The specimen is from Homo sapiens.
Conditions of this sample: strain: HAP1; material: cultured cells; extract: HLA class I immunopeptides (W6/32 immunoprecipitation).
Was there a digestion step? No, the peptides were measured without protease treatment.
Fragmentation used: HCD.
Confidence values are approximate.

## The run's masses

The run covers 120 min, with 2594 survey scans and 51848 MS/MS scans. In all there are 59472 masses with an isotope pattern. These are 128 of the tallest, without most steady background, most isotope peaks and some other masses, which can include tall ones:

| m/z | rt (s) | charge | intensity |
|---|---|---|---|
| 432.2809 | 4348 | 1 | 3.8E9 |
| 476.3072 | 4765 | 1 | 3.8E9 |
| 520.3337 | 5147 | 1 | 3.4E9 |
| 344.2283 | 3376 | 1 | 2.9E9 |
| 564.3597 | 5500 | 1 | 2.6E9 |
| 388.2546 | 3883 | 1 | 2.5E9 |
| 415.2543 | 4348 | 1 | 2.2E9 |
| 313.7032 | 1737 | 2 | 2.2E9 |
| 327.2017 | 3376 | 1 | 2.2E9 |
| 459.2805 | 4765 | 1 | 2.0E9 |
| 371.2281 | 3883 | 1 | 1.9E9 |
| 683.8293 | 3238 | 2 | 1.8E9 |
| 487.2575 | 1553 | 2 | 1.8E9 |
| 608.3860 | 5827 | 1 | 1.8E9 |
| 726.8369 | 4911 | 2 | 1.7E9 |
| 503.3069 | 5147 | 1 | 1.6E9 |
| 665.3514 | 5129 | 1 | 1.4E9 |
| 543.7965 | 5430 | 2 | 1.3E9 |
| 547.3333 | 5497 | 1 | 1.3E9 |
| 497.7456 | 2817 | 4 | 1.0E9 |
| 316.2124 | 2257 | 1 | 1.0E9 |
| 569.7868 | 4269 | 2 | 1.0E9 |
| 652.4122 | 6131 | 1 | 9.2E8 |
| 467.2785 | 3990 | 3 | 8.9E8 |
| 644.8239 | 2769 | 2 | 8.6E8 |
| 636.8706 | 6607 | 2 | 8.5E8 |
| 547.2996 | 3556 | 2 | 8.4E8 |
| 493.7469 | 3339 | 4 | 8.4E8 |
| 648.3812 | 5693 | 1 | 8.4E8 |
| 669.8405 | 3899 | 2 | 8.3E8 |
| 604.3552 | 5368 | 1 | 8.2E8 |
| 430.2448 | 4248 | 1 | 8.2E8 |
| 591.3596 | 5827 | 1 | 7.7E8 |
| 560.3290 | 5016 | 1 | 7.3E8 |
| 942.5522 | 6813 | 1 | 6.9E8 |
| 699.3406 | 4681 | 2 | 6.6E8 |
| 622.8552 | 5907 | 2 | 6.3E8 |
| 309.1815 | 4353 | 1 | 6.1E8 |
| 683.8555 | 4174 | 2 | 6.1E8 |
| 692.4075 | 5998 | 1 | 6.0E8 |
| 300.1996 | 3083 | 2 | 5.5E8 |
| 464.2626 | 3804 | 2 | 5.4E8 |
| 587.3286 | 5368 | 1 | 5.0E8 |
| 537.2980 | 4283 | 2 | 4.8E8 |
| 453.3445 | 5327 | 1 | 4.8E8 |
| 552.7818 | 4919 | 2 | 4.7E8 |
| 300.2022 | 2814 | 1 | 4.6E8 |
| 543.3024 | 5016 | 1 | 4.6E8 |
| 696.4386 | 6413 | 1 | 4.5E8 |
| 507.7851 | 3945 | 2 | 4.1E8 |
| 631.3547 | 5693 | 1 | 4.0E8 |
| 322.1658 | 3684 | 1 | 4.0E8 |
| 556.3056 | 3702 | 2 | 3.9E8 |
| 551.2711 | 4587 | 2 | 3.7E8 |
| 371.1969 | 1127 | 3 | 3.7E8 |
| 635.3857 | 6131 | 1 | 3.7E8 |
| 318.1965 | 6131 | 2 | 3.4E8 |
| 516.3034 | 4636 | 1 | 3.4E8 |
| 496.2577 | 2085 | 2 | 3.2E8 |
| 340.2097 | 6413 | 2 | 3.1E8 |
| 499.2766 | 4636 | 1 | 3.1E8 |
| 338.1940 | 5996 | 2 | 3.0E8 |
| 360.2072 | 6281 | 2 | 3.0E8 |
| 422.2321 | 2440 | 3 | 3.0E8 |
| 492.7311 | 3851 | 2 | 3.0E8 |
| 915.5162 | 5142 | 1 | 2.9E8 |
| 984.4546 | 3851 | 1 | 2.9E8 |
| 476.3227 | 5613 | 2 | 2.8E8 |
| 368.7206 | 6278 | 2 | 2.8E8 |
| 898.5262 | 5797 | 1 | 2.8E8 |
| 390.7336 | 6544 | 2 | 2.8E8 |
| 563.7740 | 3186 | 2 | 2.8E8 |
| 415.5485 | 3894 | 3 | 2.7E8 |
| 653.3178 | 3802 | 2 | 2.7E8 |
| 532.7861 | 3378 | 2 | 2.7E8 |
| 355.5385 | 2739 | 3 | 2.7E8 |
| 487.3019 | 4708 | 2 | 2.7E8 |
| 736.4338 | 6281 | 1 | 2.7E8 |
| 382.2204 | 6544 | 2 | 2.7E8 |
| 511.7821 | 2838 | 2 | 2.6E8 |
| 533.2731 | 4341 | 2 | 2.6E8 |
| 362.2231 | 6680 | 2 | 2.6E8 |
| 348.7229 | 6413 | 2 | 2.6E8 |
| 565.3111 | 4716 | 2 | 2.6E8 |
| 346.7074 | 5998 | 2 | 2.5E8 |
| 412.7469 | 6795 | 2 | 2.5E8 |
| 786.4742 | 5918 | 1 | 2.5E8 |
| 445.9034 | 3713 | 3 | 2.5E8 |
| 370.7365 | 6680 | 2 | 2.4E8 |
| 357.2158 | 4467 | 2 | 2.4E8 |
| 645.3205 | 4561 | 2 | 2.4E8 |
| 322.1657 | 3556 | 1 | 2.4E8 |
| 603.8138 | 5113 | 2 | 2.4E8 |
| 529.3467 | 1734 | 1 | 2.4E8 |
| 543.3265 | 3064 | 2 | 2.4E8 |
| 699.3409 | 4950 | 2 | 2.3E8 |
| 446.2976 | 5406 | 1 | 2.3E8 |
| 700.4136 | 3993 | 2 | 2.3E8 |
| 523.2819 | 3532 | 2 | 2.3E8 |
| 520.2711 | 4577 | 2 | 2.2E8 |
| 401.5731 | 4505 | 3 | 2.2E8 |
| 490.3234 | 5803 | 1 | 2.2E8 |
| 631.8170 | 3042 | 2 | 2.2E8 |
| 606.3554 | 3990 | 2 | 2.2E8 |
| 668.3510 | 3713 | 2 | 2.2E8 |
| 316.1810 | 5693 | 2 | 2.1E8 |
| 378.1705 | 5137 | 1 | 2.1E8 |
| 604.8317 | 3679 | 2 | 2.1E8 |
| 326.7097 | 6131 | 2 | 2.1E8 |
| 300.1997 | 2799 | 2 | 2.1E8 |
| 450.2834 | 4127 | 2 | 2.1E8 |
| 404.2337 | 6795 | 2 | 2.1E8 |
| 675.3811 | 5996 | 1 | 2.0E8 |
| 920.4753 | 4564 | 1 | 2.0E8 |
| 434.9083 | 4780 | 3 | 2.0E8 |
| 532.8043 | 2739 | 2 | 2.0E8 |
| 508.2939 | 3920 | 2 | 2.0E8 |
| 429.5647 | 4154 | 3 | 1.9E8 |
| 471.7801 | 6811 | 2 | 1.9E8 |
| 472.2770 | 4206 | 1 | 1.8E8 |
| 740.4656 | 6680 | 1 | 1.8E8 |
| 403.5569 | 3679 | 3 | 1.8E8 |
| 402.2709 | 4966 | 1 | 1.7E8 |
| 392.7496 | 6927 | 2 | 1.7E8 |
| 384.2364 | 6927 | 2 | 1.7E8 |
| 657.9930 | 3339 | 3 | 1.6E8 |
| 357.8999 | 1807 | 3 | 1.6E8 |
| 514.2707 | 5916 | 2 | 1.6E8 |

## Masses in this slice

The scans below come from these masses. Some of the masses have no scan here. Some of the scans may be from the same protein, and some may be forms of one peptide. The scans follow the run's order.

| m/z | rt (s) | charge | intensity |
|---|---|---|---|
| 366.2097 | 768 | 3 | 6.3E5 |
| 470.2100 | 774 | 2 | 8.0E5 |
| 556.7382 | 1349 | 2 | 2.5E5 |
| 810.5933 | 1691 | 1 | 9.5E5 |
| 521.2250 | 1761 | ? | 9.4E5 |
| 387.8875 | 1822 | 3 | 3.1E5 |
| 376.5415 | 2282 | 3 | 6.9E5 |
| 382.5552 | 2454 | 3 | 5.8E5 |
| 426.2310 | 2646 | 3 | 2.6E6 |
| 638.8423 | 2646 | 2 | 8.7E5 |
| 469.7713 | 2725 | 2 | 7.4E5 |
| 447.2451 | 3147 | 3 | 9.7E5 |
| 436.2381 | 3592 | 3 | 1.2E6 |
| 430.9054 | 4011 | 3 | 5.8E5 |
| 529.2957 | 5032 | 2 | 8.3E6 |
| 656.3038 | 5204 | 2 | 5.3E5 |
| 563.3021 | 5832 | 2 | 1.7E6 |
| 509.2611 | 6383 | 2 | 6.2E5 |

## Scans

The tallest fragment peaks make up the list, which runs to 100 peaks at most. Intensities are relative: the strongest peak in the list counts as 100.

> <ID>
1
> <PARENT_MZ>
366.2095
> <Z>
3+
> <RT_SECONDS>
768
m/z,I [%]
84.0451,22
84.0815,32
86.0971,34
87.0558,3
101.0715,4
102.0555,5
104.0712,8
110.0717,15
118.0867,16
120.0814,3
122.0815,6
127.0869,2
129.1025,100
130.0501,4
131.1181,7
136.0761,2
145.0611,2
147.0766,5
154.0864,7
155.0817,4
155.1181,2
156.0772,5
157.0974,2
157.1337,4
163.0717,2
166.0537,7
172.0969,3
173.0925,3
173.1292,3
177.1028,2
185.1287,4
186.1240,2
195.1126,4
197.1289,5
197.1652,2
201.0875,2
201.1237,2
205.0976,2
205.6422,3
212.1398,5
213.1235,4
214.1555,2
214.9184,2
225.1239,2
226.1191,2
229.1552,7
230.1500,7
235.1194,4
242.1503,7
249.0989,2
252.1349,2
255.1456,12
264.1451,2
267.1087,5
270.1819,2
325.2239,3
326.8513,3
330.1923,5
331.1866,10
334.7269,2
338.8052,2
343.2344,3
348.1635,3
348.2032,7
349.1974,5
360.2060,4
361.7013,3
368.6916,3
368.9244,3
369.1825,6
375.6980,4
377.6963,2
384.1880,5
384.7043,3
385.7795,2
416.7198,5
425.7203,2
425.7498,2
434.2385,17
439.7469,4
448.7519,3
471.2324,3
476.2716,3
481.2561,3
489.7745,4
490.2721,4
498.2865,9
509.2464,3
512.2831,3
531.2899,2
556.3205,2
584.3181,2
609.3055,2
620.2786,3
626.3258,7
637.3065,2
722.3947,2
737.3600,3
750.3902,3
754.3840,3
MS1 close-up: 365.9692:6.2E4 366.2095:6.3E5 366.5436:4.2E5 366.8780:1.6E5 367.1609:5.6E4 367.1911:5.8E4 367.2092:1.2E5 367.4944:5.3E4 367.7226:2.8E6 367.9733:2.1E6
Labelled peaks: 118.09 -> y1 +V, 255.15 -> y2 +H, 384.19 -> y3 +E, 512.28 -> y4 +K, 626.33 -> y5 +N, 754.38 -> y6 +Q, 377.70 -> y6^2+, 252.13 -> y6^3+, 434.24 -> y7^2+ +L, 498.29 -> y8^2+ +K, 230.15 -> b2 +TK, 343.23 -> b3 +L, 490.27 -> b8^2+, 609.31 -> y5-NH3, 737.36 -> y6-NH3, 368.69 -> y6-H2O^2+, 369.18 -> y6-NH3^2+, 425.72 -> y7-NH3^2+, 489.77 -> y8-NH3^2+, 212.14 -> b2-H2O, 213.12 -> b2-NH3, 325.22 -> b3-H2O, 360.21 -> precursor-H2O^3+, 509.25 -> int NKEH, 84.05 -> imm. E-H2O, 84.08 -> imm. K-NH3, 86.10 -> imm. L/I, 87.06 -> imm. N, 101.07 -> imm. Q, 102.06 -> imm. E, 110.07 -> imm. H
Possible sequences:
- TKLQNKEHV - secure, 99%
From: Large ribosomal subunit protein uL16 (RPL10, P27635)

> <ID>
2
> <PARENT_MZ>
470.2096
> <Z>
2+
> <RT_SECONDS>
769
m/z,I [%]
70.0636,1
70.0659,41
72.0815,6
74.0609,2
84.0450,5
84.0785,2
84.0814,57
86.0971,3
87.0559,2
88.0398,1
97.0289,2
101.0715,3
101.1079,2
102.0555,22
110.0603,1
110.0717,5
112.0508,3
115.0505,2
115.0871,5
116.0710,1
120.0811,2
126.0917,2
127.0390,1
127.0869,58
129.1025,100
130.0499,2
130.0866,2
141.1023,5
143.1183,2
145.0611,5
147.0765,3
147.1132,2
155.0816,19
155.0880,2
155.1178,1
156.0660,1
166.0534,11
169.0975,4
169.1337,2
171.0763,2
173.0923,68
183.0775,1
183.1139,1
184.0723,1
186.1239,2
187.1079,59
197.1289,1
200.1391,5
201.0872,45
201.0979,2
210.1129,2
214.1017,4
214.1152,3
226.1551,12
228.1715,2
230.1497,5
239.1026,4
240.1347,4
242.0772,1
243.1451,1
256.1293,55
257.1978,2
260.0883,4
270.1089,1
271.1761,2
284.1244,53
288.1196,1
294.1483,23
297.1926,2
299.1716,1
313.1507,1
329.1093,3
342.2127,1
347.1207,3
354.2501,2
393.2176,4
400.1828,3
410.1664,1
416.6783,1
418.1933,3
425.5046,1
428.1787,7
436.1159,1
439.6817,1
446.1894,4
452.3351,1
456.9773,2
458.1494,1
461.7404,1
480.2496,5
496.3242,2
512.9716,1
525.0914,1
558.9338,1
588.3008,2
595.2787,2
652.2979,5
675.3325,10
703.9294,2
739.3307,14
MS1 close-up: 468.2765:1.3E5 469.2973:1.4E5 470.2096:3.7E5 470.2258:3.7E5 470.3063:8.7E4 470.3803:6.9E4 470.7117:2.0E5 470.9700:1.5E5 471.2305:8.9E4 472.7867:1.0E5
Labelled peaks: 166.05 -> y1 +M[Oxidation], 294.15 -> y2 +K, 393.22 -> y3 +V, 480.25 -> y4 +S, 595.28 -> y5 +D, 652.30 -> y6 +G, 739.33 -> y7 +S, 201.09 -> b2 +AE, 288.12 -> b3 +S, 230.15 -> y2-CH4SO, 588.30 -> y6-CH4SO, 675.33 -> y7-CH4SO, 183.08 -> b2-H2O, 270.11 -> b3-H2O, 173.09 -> a2, 242.08 -> int SGD-H2O, 260.09 -> int SGD, 347.12 -> int SGDS, 72.08 -> imm. V, 84.05 -> imm. E-H2O, 84.08 -> imm. K-NH3, 88.04 -> imm. D, 101.11 -> imm. K, 102.06 -> imm. E
Possible sequences:
- AESGDSVKM[Oxidation] - secure, 99%
From: SR-related and CTD-associated factor 4 (SCAF4, O95104)

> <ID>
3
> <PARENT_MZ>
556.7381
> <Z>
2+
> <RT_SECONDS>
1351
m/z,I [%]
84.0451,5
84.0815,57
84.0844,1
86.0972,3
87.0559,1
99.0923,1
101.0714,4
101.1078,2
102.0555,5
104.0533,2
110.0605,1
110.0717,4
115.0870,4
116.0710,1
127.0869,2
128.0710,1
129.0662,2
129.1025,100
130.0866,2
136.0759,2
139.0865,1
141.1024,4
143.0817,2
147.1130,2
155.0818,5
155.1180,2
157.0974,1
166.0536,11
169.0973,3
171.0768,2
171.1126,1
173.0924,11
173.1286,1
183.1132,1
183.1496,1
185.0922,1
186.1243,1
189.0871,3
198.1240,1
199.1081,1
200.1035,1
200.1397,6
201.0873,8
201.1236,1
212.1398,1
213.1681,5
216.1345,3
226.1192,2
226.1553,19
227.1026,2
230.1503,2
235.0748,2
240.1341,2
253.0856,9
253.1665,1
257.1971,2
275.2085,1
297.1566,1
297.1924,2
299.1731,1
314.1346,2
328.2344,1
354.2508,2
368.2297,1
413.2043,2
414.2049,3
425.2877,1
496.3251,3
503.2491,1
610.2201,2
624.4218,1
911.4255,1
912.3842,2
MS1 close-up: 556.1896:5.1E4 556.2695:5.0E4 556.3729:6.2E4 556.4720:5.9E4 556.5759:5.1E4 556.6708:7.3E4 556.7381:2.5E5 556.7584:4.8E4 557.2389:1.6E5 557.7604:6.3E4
Labelled peaks: 166.05 -> y1 +M[Oxidation], 253.09 -> y2 +S, 610.22 -> y5 +PEM, 912.38 -> y8 +SKS, 201.09 -> b2 +AE, 503.25 -> b5 +SKS, 189.09 -> y2-CH4SO, 235.07 -> y2-H2O, 173.09 -> a2, 84.05 -> imm. E-H2O, 84.08 -> imm. K-NH3, 101.11 -> imm. K, 102.06 -> imm. E, 104.05 -> imm. M
Possible sequences:
- AESKSPEMSM[Oxidation] - probable, 90%
From: Protein O-GlcNAcase (OGA, O60502)

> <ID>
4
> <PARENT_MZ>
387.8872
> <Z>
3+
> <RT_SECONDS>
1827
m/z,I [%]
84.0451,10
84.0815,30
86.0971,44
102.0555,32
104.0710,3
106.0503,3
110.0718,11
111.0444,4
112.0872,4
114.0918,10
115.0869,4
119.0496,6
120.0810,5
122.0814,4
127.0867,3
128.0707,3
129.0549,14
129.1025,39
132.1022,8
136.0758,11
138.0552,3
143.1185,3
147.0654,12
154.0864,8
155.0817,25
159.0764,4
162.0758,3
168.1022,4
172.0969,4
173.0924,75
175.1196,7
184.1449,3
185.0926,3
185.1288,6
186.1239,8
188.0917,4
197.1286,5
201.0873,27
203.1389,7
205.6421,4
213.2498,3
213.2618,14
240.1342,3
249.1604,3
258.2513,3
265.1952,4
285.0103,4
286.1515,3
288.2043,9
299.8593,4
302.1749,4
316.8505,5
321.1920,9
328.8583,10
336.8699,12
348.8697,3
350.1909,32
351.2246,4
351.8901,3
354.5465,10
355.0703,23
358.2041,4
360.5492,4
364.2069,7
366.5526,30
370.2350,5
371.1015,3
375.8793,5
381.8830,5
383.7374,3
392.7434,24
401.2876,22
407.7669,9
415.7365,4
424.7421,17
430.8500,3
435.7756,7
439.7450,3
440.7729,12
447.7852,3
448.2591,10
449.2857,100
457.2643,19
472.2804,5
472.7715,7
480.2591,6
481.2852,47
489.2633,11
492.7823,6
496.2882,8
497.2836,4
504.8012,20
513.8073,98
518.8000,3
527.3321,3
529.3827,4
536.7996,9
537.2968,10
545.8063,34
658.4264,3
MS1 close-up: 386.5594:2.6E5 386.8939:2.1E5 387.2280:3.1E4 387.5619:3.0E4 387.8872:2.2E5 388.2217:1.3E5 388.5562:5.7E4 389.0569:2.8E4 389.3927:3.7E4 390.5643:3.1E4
Labelled peaks: 132.10 -> y1 +L, 288.20 -> y2 +R, 401.29 -> y3 +L, 529.38 -> y4 +K, 265.20 -> y4^2+, 658.43 -> y5 +E, 407.77 -> y6^2+ +R, 481.29 -> y7^2+ +M[Oxidation], 321.19 -> y7^3+, 545.81 -> y8^2+ +E, 364.21 -> y8^3+, 201.09 -> b2 +AE, 114.09 -> y1-H2O, 449.29 -> y7-CH4SO^2+, 472.28 -> y7-H2O^2+, 472.77 -> y7-NH3^2+, 513.81 -> y8-CH4SO^2+, 536.80 -> y8-H2O^2+, 537.30 -> y8-NH3^2+, 173.09 -> a2, 366.55 -> precursor-CH4SO^3+, 381.88 -> precursor-H2O^3+, 527.33 -> int REKL, 84.05 -> imm. E-H2O, 84.08 -> imm. K-NH3, 86.10 -> imm. L/I, 102.06 -> imm. E, 112.09 -> imm. R-NH3
Possible sequences:
- AEM[Oxidation]REKLRL - secure, 99%
From: Protein FAM193A (FAM193A, P78312)

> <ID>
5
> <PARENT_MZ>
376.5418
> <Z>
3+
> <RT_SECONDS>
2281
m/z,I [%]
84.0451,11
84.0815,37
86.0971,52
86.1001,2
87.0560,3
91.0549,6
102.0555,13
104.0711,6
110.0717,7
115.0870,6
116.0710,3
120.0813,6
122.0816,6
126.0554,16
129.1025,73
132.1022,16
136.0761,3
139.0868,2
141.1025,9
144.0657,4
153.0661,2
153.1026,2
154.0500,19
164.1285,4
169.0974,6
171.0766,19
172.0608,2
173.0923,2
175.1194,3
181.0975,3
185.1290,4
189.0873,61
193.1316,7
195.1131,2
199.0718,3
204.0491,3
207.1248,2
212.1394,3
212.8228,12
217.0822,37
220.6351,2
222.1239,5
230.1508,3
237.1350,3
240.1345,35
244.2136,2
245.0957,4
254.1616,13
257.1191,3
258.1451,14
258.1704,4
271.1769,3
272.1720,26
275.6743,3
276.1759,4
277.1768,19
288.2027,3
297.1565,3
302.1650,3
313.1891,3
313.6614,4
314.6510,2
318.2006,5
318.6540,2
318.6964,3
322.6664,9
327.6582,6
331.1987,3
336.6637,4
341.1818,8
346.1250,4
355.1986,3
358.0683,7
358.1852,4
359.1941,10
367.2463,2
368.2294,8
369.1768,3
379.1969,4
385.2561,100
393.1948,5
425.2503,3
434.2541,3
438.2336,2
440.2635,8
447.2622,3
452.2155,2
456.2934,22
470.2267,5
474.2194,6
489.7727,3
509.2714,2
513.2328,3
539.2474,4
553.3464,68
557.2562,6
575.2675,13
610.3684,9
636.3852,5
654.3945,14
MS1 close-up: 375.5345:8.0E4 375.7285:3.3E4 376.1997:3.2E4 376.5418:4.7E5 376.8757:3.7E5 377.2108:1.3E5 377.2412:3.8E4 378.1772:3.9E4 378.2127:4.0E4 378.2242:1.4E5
Labelled peaks: 132.10 -> y1 +L, 288.20 -> y2 +R, 385.26 -> y3 +P, 193.13 -> y3^2+, 456.29 -> y4 +A, 553.35 -> y5 +P, 277.18 -> y5^2+, 654.39 -> y6 +T, 217.08 -> b2 +SE, 346.13 -> b3 +E, 474.22 -> b4 +K, 575.27 -> b5 +T, 336.66 -> b6^2+ +P, 271.18 -> y2-NH3, 367.25 -> y3-H2O, 368.23 -> y3-NH3, 636.39 -> y6-H2O, 318.70 -> y6-H2O^2+, 447.26 -> y8-H2O^2+, 199.07 -> b2-H2O, 557.26 -> b5-H2O, 327.66 -> b6-H2O^2+, 189.09 -> a2, 141.10 -> int PA-CO, 169.10 -> int PA, 212.14 -> int KT-H2O, 230.15 -> int KT, 240.13 -> int EK-H2O, 254.16 -> int PR, 258.15 -> int EK, 341.18 -> int EKT-H2O, 359.19 -> int EKT, 84.05 -> imm. E-H2O, 84.08 -> imm. K-NH3, 86.10 -> imm. L/I, 102.06 -> imm. E
Possible sequences:
- SEEKTPAPRL - secure, 99%
From: PHD and RING finger domain-containing protein 1 (PHRF1, Q9P1Y6)

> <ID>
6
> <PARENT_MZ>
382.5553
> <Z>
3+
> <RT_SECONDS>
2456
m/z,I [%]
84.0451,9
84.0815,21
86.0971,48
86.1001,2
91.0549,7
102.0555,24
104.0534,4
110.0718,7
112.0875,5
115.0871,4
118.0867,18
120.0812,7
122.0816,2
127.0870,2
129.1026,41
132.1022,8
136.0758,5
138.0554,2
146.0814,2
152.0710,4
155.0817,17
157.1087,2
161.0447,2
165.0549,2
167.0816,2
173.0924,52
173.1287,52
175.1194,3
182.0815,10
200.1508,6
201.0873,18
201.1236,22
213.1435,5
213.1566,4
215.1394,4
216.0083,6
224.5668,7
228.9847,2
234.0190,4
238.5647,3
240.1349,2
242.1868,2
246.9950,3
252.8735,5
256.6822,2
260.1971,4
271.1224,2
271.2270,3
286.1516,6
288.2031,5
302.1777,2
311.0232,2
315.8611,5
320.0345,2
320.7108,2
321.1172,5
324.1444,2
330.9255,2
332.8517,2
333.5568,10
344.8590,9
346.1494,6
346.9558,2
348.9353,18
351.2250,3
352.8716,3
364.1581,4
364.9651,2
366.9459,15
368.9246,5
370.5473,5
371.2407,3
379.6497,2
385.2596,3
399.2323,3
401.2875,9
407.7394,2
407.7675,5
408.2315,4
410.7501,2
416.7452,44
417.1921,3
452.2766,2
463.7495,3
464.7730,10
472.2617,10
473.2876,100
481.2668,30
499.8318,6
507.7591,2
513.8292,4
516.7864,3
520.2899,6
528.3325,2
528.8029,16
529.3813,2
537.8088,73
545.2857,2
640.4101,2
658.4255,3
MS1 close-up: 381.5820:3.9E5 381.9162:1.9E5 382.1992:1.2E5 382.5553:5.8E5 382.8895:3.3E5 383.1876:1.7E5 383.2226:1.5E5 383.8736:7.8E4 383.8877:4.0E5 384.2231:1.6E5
Relative to scan 4, the neutral mass is about 16.00 Da lighter. The peaks in common include scan 4's b2, y1, y2, y3, y4, y5 and y6^2+. Shifted by that mass, divided by the ion's charge: that scan's y7^2+ to 473.29, y7^3+ to 315.86, y8^2+ to 537.81.
Labelled peaks: 132.10 -> y1 +L, 288.20 -> y2 +R, 401.29 -> y3 +L, 529.38 -> y4 +K, 658.43 -> y5 +E, 407.77 -> y6^2+ +R, 473.29 -> y7^2+ +M, 315.86 -> y7^3+, 537.81 -> y8^2+ +E, 201.09 -> b2 +AE, 256.68 -> y4-NH3^2+, 640.41 -> y5-H2O, 320.71 -> y5-H2O^2+, 464.77 -> y7-NH3^2+, 528.80 -> y8-H2O^2+, 173.09 -> a2, 417.19 -> int EMR, 545.29 -> int MREK, 84.05 -> imm. E-H2O, 84.08 -> imm. K-NH3, 86.10 -> imm. L/I, 102.06 -> imm. E, 104.05 -> imm. M, 112.09 -> imm. R-NH3
Possible sequences:
- AEMREKLRL - secure, 99%
From: Protein FAM193A (FAM193A, P78312)

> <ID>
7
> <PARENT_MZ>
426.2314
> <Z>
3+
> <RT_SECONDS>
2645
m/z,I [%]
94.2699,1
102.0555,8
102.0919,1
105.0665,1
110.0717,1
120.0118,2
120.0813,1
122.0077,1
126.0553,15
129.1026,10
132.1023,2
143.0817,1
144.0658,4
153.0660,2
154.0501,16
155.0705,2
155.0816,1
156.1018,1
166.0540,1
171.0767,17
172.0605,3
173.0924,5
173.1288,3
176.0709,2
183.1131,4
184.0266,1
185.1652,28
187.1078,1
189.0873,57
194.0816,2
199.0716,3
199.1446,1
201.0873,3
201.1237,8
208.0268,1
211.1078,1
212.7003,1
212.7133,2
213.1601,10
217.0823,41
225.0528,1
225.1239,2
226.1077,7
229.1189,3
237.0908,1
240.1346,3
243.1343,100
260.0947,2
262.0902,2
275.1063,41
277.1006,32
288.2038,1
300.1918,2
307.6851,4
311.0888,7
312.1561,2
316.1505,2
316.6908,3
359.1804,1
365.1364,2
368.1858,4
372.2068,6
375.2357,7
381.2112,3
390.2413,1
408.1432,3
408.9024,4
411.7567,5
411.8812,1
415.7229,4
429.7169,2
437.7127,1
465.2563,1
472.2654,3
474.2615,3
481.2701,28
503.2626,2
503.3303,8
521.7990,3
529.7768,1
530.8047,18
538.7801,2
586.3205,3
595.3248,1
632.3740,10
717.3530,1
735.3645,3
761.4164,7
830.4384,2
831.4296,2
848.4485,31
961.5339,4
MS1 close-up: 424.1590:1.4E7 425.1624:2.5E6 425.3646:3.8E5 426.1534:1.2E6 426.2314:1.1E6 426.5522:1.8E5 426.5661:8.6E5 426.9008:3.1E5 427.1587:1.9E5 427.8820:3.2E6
Labelled peaks: 132.10 -> y1 +L, 288.20 -> y2 +R, 375.24 -> y3 +S, 503.33 -> y4 +K, 632.37 -> y5 +E, 316.69 -> y5^2+, 761.42 -> y6 +E, 381.21 -> y6^2+, 848.45 -> y7 +S, 961.53 -> y8 +L, 481.27 -> y8^2+, 530.80 -> y9^2+ +V, 595.32 -> y10^2+ +E, 217.08 -> b2 +SE, 316.15 -> b3 +V, 307.69 -> y5-H2O^2+, 372.21 -> y6-H2O^2+, 830.44 -> y7-H2O, 831.43 -> y7-NH3, 415.72 -> y7-H2O^2+, 472.27 -> y8-H2O^2+, 521.80 -> y9-H2O^2+, 586.32 -> y10-H2O^2+, 199.07 -> b2-H2O, 189.09 -> a2, 300.19 -> int VLS, 102.06 -> imm. E
Possible sequences:
- SEVLSEEKSRL - secure, 99%
From: Prolyl 3-hydroxylase OGFOD1 (OGFOD1, Q8N543)

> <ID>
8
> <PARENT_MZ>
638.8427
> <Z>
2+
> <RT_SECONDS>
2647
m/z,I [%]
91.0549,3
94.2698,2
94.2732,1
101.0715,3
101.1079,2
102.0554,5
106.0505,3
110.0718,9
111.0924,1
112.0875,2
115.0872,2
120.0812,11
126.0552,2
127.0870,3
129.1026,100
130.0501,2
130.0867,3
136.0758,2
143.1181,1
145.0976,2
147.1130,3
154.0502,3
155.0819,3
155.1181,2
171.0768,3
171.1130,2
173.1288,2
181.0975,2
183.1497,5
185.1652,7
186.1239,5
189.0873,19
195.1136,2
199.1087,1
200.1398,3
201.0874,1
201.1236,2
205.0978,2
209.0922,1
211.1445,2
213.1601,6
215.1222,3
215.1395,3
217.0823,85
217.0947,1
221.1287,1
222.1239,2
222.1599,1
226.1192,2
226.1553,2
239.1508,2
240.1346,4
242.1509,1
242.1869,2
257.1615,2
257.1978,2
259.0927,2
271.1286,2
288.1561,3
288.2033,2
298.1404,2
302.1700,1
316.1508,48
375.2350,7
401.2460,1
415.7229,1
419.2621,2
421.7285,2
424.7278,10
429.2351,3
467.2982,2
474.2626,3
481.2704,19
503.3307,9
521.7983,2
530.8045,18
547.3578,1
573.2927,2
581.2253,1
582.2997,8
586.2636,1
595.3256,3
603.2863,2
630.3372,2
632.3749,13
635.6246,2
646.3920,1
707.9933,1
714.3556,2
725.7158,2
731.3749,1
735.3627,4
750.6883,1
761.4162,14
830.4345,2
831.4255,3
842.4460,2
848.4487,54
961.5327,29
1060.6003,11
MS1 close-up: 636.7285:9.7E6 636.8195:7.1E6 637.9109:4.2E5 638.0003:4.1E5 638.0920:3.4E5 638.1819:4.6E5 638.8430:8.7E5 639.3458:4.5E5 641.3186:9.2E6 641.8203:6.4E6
Same neutral mass as scan 7, at another charge and at about the same time. The peaks in common include that scan's y4, y5, y6, y7, y8, y8^2+, y9^2+ and y10^2+.
Labelled peaks: 288.20 -> y2 +RL, 375.24 -> y3 +S, 503.33 -> y4 +K, 632.37 -> y5 +E, 761.42 -> y6 +E, 848.45 -> y7 +S, 424.73 -> y7^2+, 961.53 -> y8 +L, 481.27 -> y8^2+, 1060.60 -> y9 +V, 530.80 -> y9^2+, 595.33 -> y10^2+ +E, 217.08 -> b2 +SE, 316.15 -> b3 +V, 429.24 -> b4 +L, 573.29 -> b10^2+, 830.43 -> y7-H2O, 831.43 -> y7-NH3, 415.72 -> y7-H2O^2+, 521.80 -> y9-H2O^2+, 298.14 -> b3-H2O, 189.09 -> a2, 288.16 -> a3, 173.13 -> int LS-CO, 185.17 -> int VL-CO, 201.12 -> int LS, 213.16 -> int VL, 259.09 -> int EE, 101.11 -> imm. K, 102.06 -> imm. E, 112.09 -> imm. R-NH3
Possible sequences:
- SEVLSEEKSRL - secure, 99%
From: Prolyl 3-hydroxylase OGFOD1 (OGFOD1, Q8N543)

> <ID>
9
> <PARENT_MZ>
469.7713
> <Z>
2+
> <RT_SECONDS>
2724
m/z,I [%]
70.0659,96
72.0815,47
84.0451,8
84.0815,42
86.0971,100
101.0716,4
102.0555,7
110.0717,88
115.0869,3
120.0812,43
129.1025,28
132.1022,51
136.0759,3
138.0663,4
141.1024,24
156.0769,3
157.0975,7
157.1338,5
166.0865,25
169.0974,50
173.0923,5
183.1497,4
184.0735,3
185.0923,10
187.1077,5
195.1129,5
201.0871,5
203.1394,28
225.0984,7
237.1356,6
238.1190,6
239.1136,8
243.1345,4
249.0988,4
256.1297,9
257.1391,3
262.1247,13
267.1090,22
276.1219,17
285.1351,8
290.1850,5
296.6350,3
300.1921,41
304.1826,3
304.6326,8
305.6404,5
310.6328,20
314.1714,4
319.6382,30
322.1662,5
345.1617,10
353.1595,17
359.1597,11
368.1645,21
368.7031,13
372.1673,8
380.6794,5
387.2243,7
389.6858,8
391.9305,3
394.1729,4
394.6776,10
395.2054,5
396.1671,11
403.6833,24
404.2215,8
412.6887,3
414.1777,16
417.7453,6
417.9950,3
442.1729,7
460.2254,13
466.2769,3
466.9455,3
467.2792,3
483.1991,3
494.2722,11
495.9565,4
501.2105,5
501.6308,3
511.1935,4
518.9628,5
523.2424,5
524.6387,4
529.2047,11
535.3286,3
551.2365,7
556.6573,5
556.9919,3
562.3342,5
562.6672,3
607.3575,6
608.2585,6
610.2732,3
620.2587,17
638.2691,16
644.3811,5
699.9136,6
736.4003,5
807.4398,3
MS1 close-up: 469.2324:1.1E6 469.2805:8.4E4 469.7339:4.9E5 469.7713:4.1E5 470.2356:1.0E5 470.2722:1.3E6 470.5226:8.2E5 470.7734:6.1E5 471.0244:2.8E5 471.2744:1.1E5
Labelled peaks: 132.10 -> y1 +L, 203.14 -> y2 +A, 395.21 -> b3 +KEH, 494.27 -> b4 +V, 607.36 -> b5 +I, 304.18 -> b5^2+, 736.40 -> b6 +E, 368.70 -> b6^2+, 807.44 -> b7 +A, 404.22 -> b7^2+, 314.17 -> y3-H2O, 466.28 -> a4, 72.08 -> imm. V, 84.05 -> imm. E-H2O, 84.08 -> imm. K-NH3, 86.10 -> imm. L/I, 102.06 -> imm. E, 110.07 -> imm. H
Possible sequences:
- KEHVIEAL - probable, 85%
From: Large ribosomal subunit protein uL16 (RPL10, P27635)
Probable second peptide in the scan: HEFHSPAL, 2+, precursor 469.23. Ions: 267.11 -> b2, 300.19 -> y3, 387.22 -> y4, 414.18 -> b3, 551.24 -> b4, 638.27 -> b5

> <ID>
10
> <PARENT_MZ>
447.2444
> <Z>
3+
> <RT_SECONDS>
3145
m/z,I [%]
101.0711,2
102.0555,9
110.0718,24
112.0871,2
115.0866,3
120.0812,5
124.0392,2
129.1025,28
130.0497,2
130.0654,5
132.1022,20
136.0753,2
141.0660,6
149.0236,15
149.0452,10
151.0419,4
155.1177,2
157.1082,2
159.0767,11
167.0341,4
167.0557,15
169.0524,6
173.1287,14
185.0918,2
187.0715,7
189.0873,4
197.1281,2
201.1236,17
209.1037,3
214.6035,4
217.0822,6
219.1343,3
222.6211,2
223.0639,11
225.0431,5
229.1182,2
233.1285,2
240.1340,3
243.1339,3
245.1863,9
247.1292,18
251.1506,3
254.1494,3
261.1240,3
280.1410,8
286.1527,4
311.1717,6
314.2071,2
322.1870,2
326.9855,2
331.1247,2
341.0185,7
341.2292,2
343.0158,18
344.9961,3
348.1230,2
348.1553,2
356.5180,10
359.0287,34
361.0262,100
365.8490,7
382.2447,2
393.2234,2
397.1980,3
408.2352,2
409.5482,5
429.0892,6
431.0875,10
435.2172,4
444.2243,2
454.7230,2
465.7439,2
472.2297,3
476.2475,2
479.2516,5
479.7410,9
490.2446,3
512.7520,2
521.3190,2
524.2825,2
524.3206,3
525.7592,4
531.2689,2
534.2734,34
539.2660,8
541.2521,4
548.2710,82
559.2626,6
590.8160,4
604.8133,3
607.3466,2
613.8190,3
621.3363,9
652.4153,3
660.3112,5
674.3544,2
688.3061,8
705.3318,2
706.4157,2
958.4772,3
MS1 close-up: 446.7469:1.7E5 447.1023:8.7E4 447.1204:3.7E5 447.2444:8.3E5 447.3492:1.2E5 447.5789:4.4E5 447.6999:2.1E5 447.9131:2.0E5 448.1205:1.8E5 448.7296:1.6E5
Labelled peaks: 132.10 -> y1 +L, 245.19 -> y2 +L, 382.24 -> y3 +H, 524.32 -> y5 +AA, 652.42 -> y6 +K, 286.15 -> b2 +RE, 472.23 -> b3 +W, 559.26 -> b4 +S, 688.31 -> b5 +E, 444.22 -> b7^2+ +KA, 958.48 -> b8 +A, 479.74 -> b8^2+, 548.27 -> b9^2+ +H, 604.81 -> b10^2+ +L, 541.25 -> b4-H2O, 435.22 -> b7-H2O^2+, 539.27 -> b9-H2O^2+, 531.27 -> a4, 660.31 -> a5, 280.14 -> int AAH, 322.19 -> int AHL, 393.22 -> int AAHL, 408.24 -> int KAAH, 102.06 -> imm. E, 110.07 -> imm. H, 112.09 -> imm. R-NH3
Possible sequences:
- REWSEKAAHLL - secure, 99%
From: Zinc finger translocation-associated protein (ZFTA, C9JLR9)

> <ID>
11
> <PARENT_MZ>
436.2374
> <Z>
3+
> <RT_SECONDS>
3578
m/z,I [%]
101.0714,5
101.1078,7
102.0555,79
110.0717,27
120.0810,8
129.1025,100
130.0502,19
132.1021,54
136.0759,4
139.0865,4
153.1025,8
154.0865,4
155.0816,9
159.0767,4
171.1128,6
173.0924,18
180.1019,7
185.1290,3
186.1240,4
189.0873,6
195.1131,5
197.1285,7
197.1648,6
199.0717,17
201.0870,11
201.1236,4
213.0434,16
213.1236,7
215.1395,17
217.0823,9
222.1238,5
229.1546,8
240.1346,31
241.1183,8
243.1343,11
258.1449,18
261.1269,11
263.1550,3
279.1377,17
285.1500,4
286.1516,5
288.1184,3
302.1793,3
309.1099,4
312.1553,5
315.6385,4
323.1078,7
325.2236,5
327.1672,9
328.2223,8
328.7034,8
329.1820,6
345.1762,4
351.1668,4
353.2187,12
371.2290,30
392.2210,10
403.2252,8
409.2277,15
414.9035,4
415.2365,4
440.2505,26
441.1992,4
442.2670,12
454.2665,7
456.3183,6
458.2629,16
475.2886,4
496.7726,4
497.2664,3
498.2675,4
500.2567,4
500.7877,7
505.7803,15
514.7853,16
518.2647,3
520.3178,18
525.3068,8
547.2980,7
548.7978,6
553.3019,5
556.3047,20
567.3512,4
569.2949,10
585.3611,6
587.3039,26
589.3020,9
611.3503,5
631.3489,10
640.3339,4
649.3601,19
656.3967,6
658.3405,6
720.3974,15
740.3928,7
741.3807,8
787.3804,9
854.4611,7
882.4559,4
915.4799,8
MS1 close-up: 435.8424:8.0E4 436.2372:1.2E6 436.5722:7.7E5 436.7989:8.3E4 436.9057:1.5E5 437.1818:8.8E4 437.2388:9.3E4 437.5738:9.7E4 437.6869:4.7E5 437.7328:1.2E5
Labelled peaks: 132.10 -> y1 +L, 279.14 -> y2 +M[Oxidation], 392.22 -> y3 +I, 520.32 -> y4 +K, 649.36 -> y5 +E, 720.40 -> y6 +A, 258.14 -> b2 +KE, 371.23 -> b3 +L, 458.26 -> b4 +S, 587.30 -> b5 +E, 658.34 -> b6 +A, 787.38 -> b7 +E, 915.48 -> b8 +K, 514.79 -> b9^2+ +I, 215.14 -> y2-CH4SO, 261.13 -> y2-H2O, 328.22 -> y3-CH4SO, 456.32 -> y4-CH4SO, 585.36 -> y5-CH4SO, 631.35 -> y5-H2O, 656.40 -> y6-CH4SO, 240.13 -> b2-H2O, 241.12 -> b2-NH3, 353.22 -> b3-H2O, 440.25 -> b4-H2O, 569.29 -> b5-H2O, 285.15 -> b5-H2O^2+, 640.33 -> b6-H2O, 505.78 -> b9-H2O^2+, 101.11 -> a1, 414.90 -> precursor-CH4SO^3+, 288.12 -> int SEA, 329.18 -> int AEK, 442.27 -> int AEKI, 518.26 -> int EKIM[Oxidation], 102.06 -> imm. E, 415.24 -> precursor-CH4SO^3+ iso1
Possible sequences:
- KELSEAEKIM[Oxidation]L - secure, 99%
From: Protein O-GlcNAcase (OGA, O60502)

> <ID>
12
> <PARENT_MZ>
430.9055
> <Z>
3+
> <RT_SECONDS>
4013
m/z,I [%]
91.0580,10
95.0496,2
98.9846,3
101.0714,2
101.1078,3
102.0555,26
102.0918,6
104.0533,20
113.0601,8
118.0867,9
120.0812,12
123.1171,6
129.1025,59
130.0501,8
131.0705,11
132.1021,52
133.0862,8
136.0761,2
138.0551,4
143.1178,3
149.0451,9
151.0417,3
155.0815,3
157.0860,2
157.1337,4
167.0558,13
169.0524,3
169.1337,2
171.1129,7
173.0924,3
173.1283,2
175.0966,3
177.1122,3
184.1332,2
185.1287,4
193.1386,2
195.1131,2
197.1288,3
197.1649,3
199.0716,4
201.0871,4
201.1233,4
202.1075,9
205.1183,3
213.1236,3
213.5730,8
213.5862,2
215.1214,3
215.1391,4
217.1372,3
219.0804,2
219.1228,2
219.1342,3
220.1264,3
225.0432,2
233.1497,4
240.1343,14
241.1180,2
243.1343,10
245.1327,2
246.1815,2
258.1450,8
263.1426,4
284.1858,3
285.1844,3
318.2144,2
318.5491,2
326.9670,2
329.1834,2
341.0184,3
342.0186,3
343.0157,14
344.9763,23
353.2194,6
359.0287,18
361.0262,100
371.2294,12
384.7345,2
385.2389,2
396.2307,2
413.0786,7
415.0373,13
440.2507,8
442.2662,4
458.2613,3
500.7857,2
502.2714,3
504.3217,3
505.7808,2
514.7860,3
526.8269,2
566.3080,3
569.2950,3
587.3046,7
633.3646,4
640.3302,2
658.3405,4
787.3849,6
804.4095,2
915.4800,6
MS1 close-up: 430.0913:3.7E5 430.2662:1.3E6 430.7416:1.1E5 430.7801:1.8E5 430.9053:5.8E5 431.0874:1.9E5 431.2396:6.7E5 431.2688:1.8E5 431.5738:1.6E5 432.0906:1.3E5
Relative to scan 11, this peptide measures about 16.00 Da lighter. Recurring here: scan 11's b3, b4, b5, b6, b7, b8, b9^2+ and y1. Moved by the same mass: scan 11's y2 to 263.14, y4 to 504.32, y5 to 633.36.
Labelled peaks: 132.10 -> y1 +L, 263.14 -> y2 +M, 504.32 -> y4 +KI, 633.36 -> y5 +E, 258.15 -> b2 +KE, 371.23 -> b3 +L, 458.26 -> b4 +S, 587.30 -> b5 +E, 658.34 -> b6 +A, 787.38 -> b7 +E, 915.48 -> b8 +K, 514.79 -> b9^2+ +I, 245.13 -> y2-H2O, 240.13 -> b2-H2O, 241.12 -> b2-NH3, 353.22 -> b3-H2O, 177.11 -> b3-H2O^2+, 440.25 -> b4-H2O, 569.30 -> b5-H2O, 640.33 -> b6-H2O, 505.78 -> b9-H2O^2+, 101.11 -> a1, 329.18 -> int AEK, 442.27 -> int AEKI, 502.27 -> int EKIM, 102.06 -> imm. E, 104.05 -> imm. M
Possible sequences:
- KELSEAEKIML - secure, 99%
From: Protein O-GlcNAcase (OGA, O60502)

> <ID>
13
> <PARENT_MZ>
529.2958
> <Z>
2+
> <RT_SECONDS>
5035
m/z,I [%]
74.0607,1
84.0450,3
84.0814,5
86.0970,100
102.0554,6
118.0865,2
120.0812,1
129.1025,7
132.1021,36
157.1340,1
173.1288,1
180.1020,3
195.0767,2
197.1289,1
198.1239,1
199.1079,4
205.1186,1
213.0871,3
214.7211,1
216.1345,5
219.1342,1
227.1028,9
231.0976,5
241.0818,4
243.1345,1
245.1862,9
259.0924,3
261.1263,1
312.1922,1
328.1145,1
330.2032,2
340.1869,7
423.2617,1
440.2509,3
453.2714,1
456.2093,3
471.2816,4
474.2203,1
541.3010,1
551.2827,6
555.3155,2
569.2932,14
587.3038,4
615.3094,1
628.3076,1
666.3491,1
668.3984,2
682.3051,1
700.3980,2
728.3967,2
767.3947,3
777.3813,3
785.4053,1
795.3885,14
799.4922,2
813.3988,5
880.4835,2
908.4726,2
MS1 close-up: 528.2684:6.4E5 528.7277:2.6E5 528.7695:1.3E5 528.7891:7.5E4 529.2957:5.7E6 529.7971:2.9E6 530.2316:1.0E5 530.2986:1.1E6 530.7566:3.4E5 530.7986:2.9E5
Labelled peaks: 132.10 -> y1 +L, 245.19 -> y2 +I, 471.28 -> y4 +PE, 799.49 -> y7 +SKL, 259.09 -> b2 +EE, 474.22 -> b4 +SK, 587.30 -> b5 +L, 813.40 -> b7 +PE, 453.27 -> y4-H2O, 241.08 -> b2-H2O, 328.11 -> b3-H2O, 456.21 -> b4-H2O, 569.29 -> b5-H2O, 666.35 -> b6-H2O, 795.39 -> b7-H2O, 908.47 -> b8-H2O, 102.06 -> a1, 231.10 -> a2, 785.41 -> a7, 198.12 -> int SK-H2O, 199.11 -> int PE-CO, 216.13 -> int SK, 227.10 -> int PE, 243.13 -> int EI, 340.19 -> int LPE, 84.05 -> imm. E-H2O, 84.08 -> imm. K-NH3, 86.10 -> imm. L/I
Possible sequences:
- EESKLPEIL - secure, 99%
From: Prolyl 3-hydroxylase OGFOD1 (OGFOD1, Q8N543)

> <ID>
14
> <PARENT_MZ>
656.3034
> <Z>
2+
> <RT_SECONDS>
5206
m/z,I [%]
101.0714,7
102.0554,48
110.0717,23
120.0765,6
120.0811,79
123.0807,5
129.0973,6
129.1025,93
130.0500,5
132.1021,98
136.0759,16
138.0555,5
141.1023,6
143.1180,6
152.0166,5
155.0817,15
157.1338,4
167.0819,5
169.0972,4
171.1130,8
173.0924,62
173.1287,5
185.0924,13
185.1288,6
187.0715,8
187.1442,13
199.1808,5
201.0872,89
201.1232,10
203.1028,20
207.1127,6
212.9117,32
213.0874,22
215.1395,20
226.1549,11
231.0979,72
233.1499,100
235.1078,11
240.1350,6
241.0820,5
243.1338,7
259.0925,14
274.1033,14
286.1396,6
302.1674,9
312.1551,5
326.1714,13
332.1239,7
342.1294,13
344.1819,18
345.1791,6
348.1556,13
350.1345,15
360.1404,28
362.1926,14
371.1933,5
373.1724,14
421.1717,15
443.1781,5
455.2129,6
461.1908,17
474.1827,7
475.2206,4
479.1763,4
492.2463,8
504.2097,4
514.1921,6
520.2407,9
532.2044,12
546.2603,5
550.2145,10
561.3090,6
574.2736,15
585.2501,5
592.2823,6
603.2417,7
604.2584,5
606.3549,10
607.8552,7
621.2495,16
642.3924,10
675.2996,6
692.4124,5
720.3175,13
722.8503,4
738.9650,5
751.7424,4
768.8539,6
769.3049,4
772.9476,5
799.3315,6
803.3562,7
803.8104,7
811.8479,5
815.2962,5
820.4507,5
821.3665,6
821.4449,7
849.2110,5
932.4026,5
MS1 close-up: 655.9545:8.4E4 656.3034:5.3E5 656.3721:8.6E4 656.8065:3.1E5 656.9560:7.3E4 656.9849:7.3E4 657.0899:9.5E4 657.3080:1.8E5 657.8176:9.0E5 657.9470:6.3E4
Labelled peaks: 132.10 -> y1 +L, 233.15 -> y2 +T, 362.19 -> y3 +E, 592.28 -> y5 +TE, 201.09 -> b2 +AE, 348.16 -> b3 +F, 550.21 -> b5 +SD, 621.25 -> b6 +A, 720.32 -> b7 +V, 821.37 -> b8 +T, 215.14 -> y2-H2O, 344.18 -> y3-H2O, 574.27 -> y5-H2O, 532.20 -> b5-H2O, 603.24 -> b6-H2O, 803.36 -> b8-H2O, 932.40 -> b9-H2O, 173.09 -> a2, 143.12 -> int AV-CO, 171.11 -> int AV, 173.13 -> int VT-CO, 187.07 -> int DA, 201.12 -> int VT, 203.10 -> int TE-CO, 207.11 -> int FS-CO, 213.09 -> int TE-H2O, 231.10 -> int TE, 235.11 -> int FS, 241.08 -> int EE-H2O, 259.09 -> int EE, 274.10 -> int SDA, 286.14 -> int DAV, 332.12 -> int FSD-H2O, 342.13 -> int TEE-H2O, 350.13 -> int FSD, 360.14 -> int TEE, 373.17 -> int SDAV, 421.17 -> int FSDA, 461.19 -> int TEET, 479.18 -> int EFSD, 102.06 -> imm. E, 120.08 -> imm. F
Possible sequences:
- AEFSDAVTEETL - secure, 99%
From: Prolyl 3-hydroxylase OGFOD1 (OGFOD1, Q8N543)

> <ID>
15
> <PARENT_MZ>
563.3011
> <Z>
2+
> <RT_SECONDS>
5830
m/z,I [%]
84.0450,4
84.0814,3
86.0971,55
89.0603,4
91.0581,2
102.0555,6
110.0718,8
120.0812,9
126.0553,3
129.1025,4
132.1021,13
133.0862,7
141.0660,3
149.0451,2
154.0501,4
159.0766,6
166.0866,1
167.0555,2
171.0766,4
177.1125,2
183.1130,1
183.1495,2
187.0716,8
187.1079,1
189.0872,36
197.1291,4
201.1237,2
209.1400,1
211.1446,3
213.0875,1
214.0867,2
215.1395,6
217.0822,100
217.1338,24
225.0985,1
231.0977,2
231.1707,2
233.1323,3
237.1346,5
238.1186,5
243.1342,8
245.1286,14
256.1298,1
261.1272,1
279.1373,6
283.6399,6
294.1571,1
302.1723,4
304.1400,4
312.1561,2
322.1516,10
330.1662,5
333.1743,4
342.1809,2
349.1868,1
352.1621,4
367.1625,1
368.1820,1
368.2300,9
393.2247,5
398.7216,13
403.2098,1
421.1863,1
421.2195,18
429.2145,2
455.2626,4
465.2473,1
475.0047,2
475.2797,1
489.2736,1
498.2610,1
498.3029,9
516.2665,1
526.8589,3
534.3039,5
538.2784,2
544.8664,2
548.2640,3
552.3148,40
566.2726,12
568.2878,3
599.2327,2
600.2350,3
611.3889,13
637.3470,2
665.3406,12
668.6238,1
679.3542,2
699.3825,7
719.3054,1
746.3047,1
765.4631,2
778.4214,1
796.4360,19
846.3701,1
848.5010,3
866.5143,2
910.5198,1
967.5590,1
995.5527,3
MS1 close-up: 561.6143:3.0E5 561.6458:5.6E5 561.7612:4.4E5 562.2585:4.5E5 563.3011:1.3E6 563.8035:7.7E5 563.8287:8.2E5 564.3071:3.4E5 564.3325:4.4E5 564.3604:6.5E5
Labelled peaks: 132.10 -> y1 +L, 231.17 -> y2 +V, 368.23 -> y3 +H, 455.26 -> y4 +S, 552.31 -> y5 +P, 699.38 -> y6 +F, 796.44 -> y7 +P, 398.72 -> y7^2+, 217.08 -> b2 +SE, 330.17 -> b3 +L, 534.30 -> y5-H2O, 778.42 -> y7-H2O, 312.16 -> b3-H2O, 189.09 -> a2, 302.17 -> a3, 183.15 -> int LP-CO, 209.14 -> int HV-CO, 211.14 -> int LP, 215.14 -> int EL-CO, 217.13 -> int PF-CO, 225.10 -> int SH, 237.13 -> int HV, 243.13 -> int EL, 245.13 -> int PF, 304.14 -> int PSH-H2O, 322.15 -> int PSH, 342.18 -> int PFP, 421.22 -> int PSHV, 429.21 -> int PFPS, 566.27 -> int PFPSH, 665.34 -> int PFPSHV, 84.05 -> imm. E-H2O, 86.10 -> imm. L/I, 102.06 -> imm. E, 110.07 -> imm. H, 120.08 -> imm. F
Possible sequences:
- SELPFPSHVL - secure, 99%
From: PHD and RING finger domain-containing protein 1 (PHRF1, Q9P1Y6)
Probable second peptide in the scan: RLIDLPGTEL, 2+, precursor 563.83. Ions: 498.30 -> b4, 516.27 -> y5, 611.39 -> b5, 765.46 -> b7, 866.51 -> b8, 995.55 -> b9

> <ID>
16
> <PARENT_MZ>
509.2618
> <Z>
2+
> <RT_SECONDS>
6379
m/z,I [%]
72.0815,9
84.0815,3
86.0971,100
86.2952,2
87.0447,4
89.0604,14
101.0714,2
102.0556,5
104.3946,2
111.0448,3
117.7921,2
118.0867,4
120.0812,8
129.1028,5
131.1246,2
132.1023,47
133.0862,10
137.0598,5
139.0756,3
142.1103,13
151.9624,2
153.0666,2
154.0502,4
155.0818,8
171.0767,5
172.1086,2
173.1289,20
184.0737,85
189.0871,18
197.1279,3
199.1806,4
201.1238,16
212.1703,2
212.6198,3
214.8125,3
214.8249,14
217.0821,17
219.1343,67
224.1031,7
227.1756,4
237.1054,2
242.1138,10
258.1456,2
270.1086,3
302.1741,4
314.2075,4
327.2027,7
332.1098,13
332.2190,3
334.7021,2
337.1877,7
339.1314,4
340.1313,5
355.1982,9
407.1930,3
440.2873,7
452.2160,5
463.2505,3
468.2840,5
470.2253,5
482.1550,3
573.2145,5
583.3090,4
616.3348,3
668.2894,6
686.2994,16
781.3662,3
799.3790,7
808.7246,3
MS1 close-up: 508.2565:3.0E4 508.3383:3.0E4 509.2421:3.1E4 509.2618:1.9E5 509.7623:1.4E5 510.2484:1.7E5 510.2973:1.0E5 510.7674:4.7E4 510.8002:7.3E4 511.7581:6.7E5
Labelled peaks: 132.10 -> y1 +L, 219.13 -> y2 +S, 332.22 -> y3 +L, 217.08 -> b2 +SE, 332.11 -> b3 +D, 573.21 -> b6 +PGS, 686.30 -> b7 +L, 799.38 -> b8 +L, 201.12 -> y2-H2O, 314.21 -> y3-H2O, 668.29 -> b7-H2O, 781.37 -> b8-H2O, 189.09 -> a2, 155.08 -> int PG, 199.18 -> int LL-CO, 224.10 -> int PGS-H2O, 227.18 -> int LL, 242.11 -> int PGS, 258.15 -> int GSL, 270.11 -> int DPG, 355.20 -> int PGSL, 468.28 -> int PGSLL, 86.10 -> imm. L/I, 102.06 -> imm. E
Possible sequences:
- SEDPGSLLSL - secure, 99%
From: Amino acid transporter heavy chain SLC3A2 (SLC3A2, P08195)

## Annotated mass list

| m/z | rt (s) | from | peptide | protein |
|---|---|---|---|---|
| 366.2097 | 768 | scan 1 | TKLQNKEHV | RPL10 |
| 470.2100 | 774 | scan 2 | AESGDSVKM[Oxidation] | SCAF4 |
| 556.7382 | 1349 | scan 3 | AESKSPEMSM[Oxidation] | OGA |
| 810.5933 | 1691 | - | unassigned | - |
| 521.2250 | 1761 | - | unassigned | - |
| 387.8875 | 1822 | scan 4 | AEM[Oxidation]REKLRL | FAM193A |
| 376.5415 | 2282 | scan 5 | SEEKTPAPRL | PHRF1 |
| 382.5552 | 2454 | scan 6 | AEMREKLRL | FAM193A |
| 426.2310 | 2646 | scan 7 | SEVLSEEKSRL | OGFOD1 |
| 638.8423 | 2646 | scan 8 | SEVLSEEKSRL | OGFOD1 |
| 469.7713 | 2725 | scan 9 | KEHVIEAL | RPL10 |
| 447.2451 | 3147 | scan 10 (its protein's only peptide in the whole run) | REWSEKAAHLL | ZFTA (rests on one peptide) |
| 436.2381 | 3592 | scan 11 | KELSEAEKIM[Oxidation]L | OGA |
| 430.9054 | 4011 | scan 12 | KELSEAEKIML | OGA |
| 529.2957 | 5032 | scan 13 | EESKLPEIL | OGFOD1 |
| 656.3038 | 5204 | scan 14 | AEFSDAVTEETL | OGFOD1 |
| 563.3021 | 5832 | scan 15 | SELPFPSHVL | PHRF1 |
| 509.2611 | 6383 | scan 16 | SEDPGSLLSL | SLC3A2 |

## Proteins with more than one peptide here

- Scans 1 and 9: 2 peptides of Large ribosomal subunit protein uL16 (RPL10, P27635). These scans cover residues 140-152 of its 214 residues.
- Scans 3, 11 and 12: 2 peptides of Protein O-GlcNAcase (OGA, O60502). These scans cover residues 507-516 and 812-822 of its 916 residues.
- Scans 5 and 15: 2 peptides of PHD and RING finger domain-containing protein 1 (PHRF1, Q9P1Y6). These scans cover residues 1451-1460 and 1541-1550 of its 1649 residues.
- Scans 7, 8, 13 and 14: 3 peptides of Prolyl 3-hydroxylase OGFOD1 (OGFOD1, Q8N543). These scans cover residues 24-35, 221-231 and 333-341 of its 542 residues.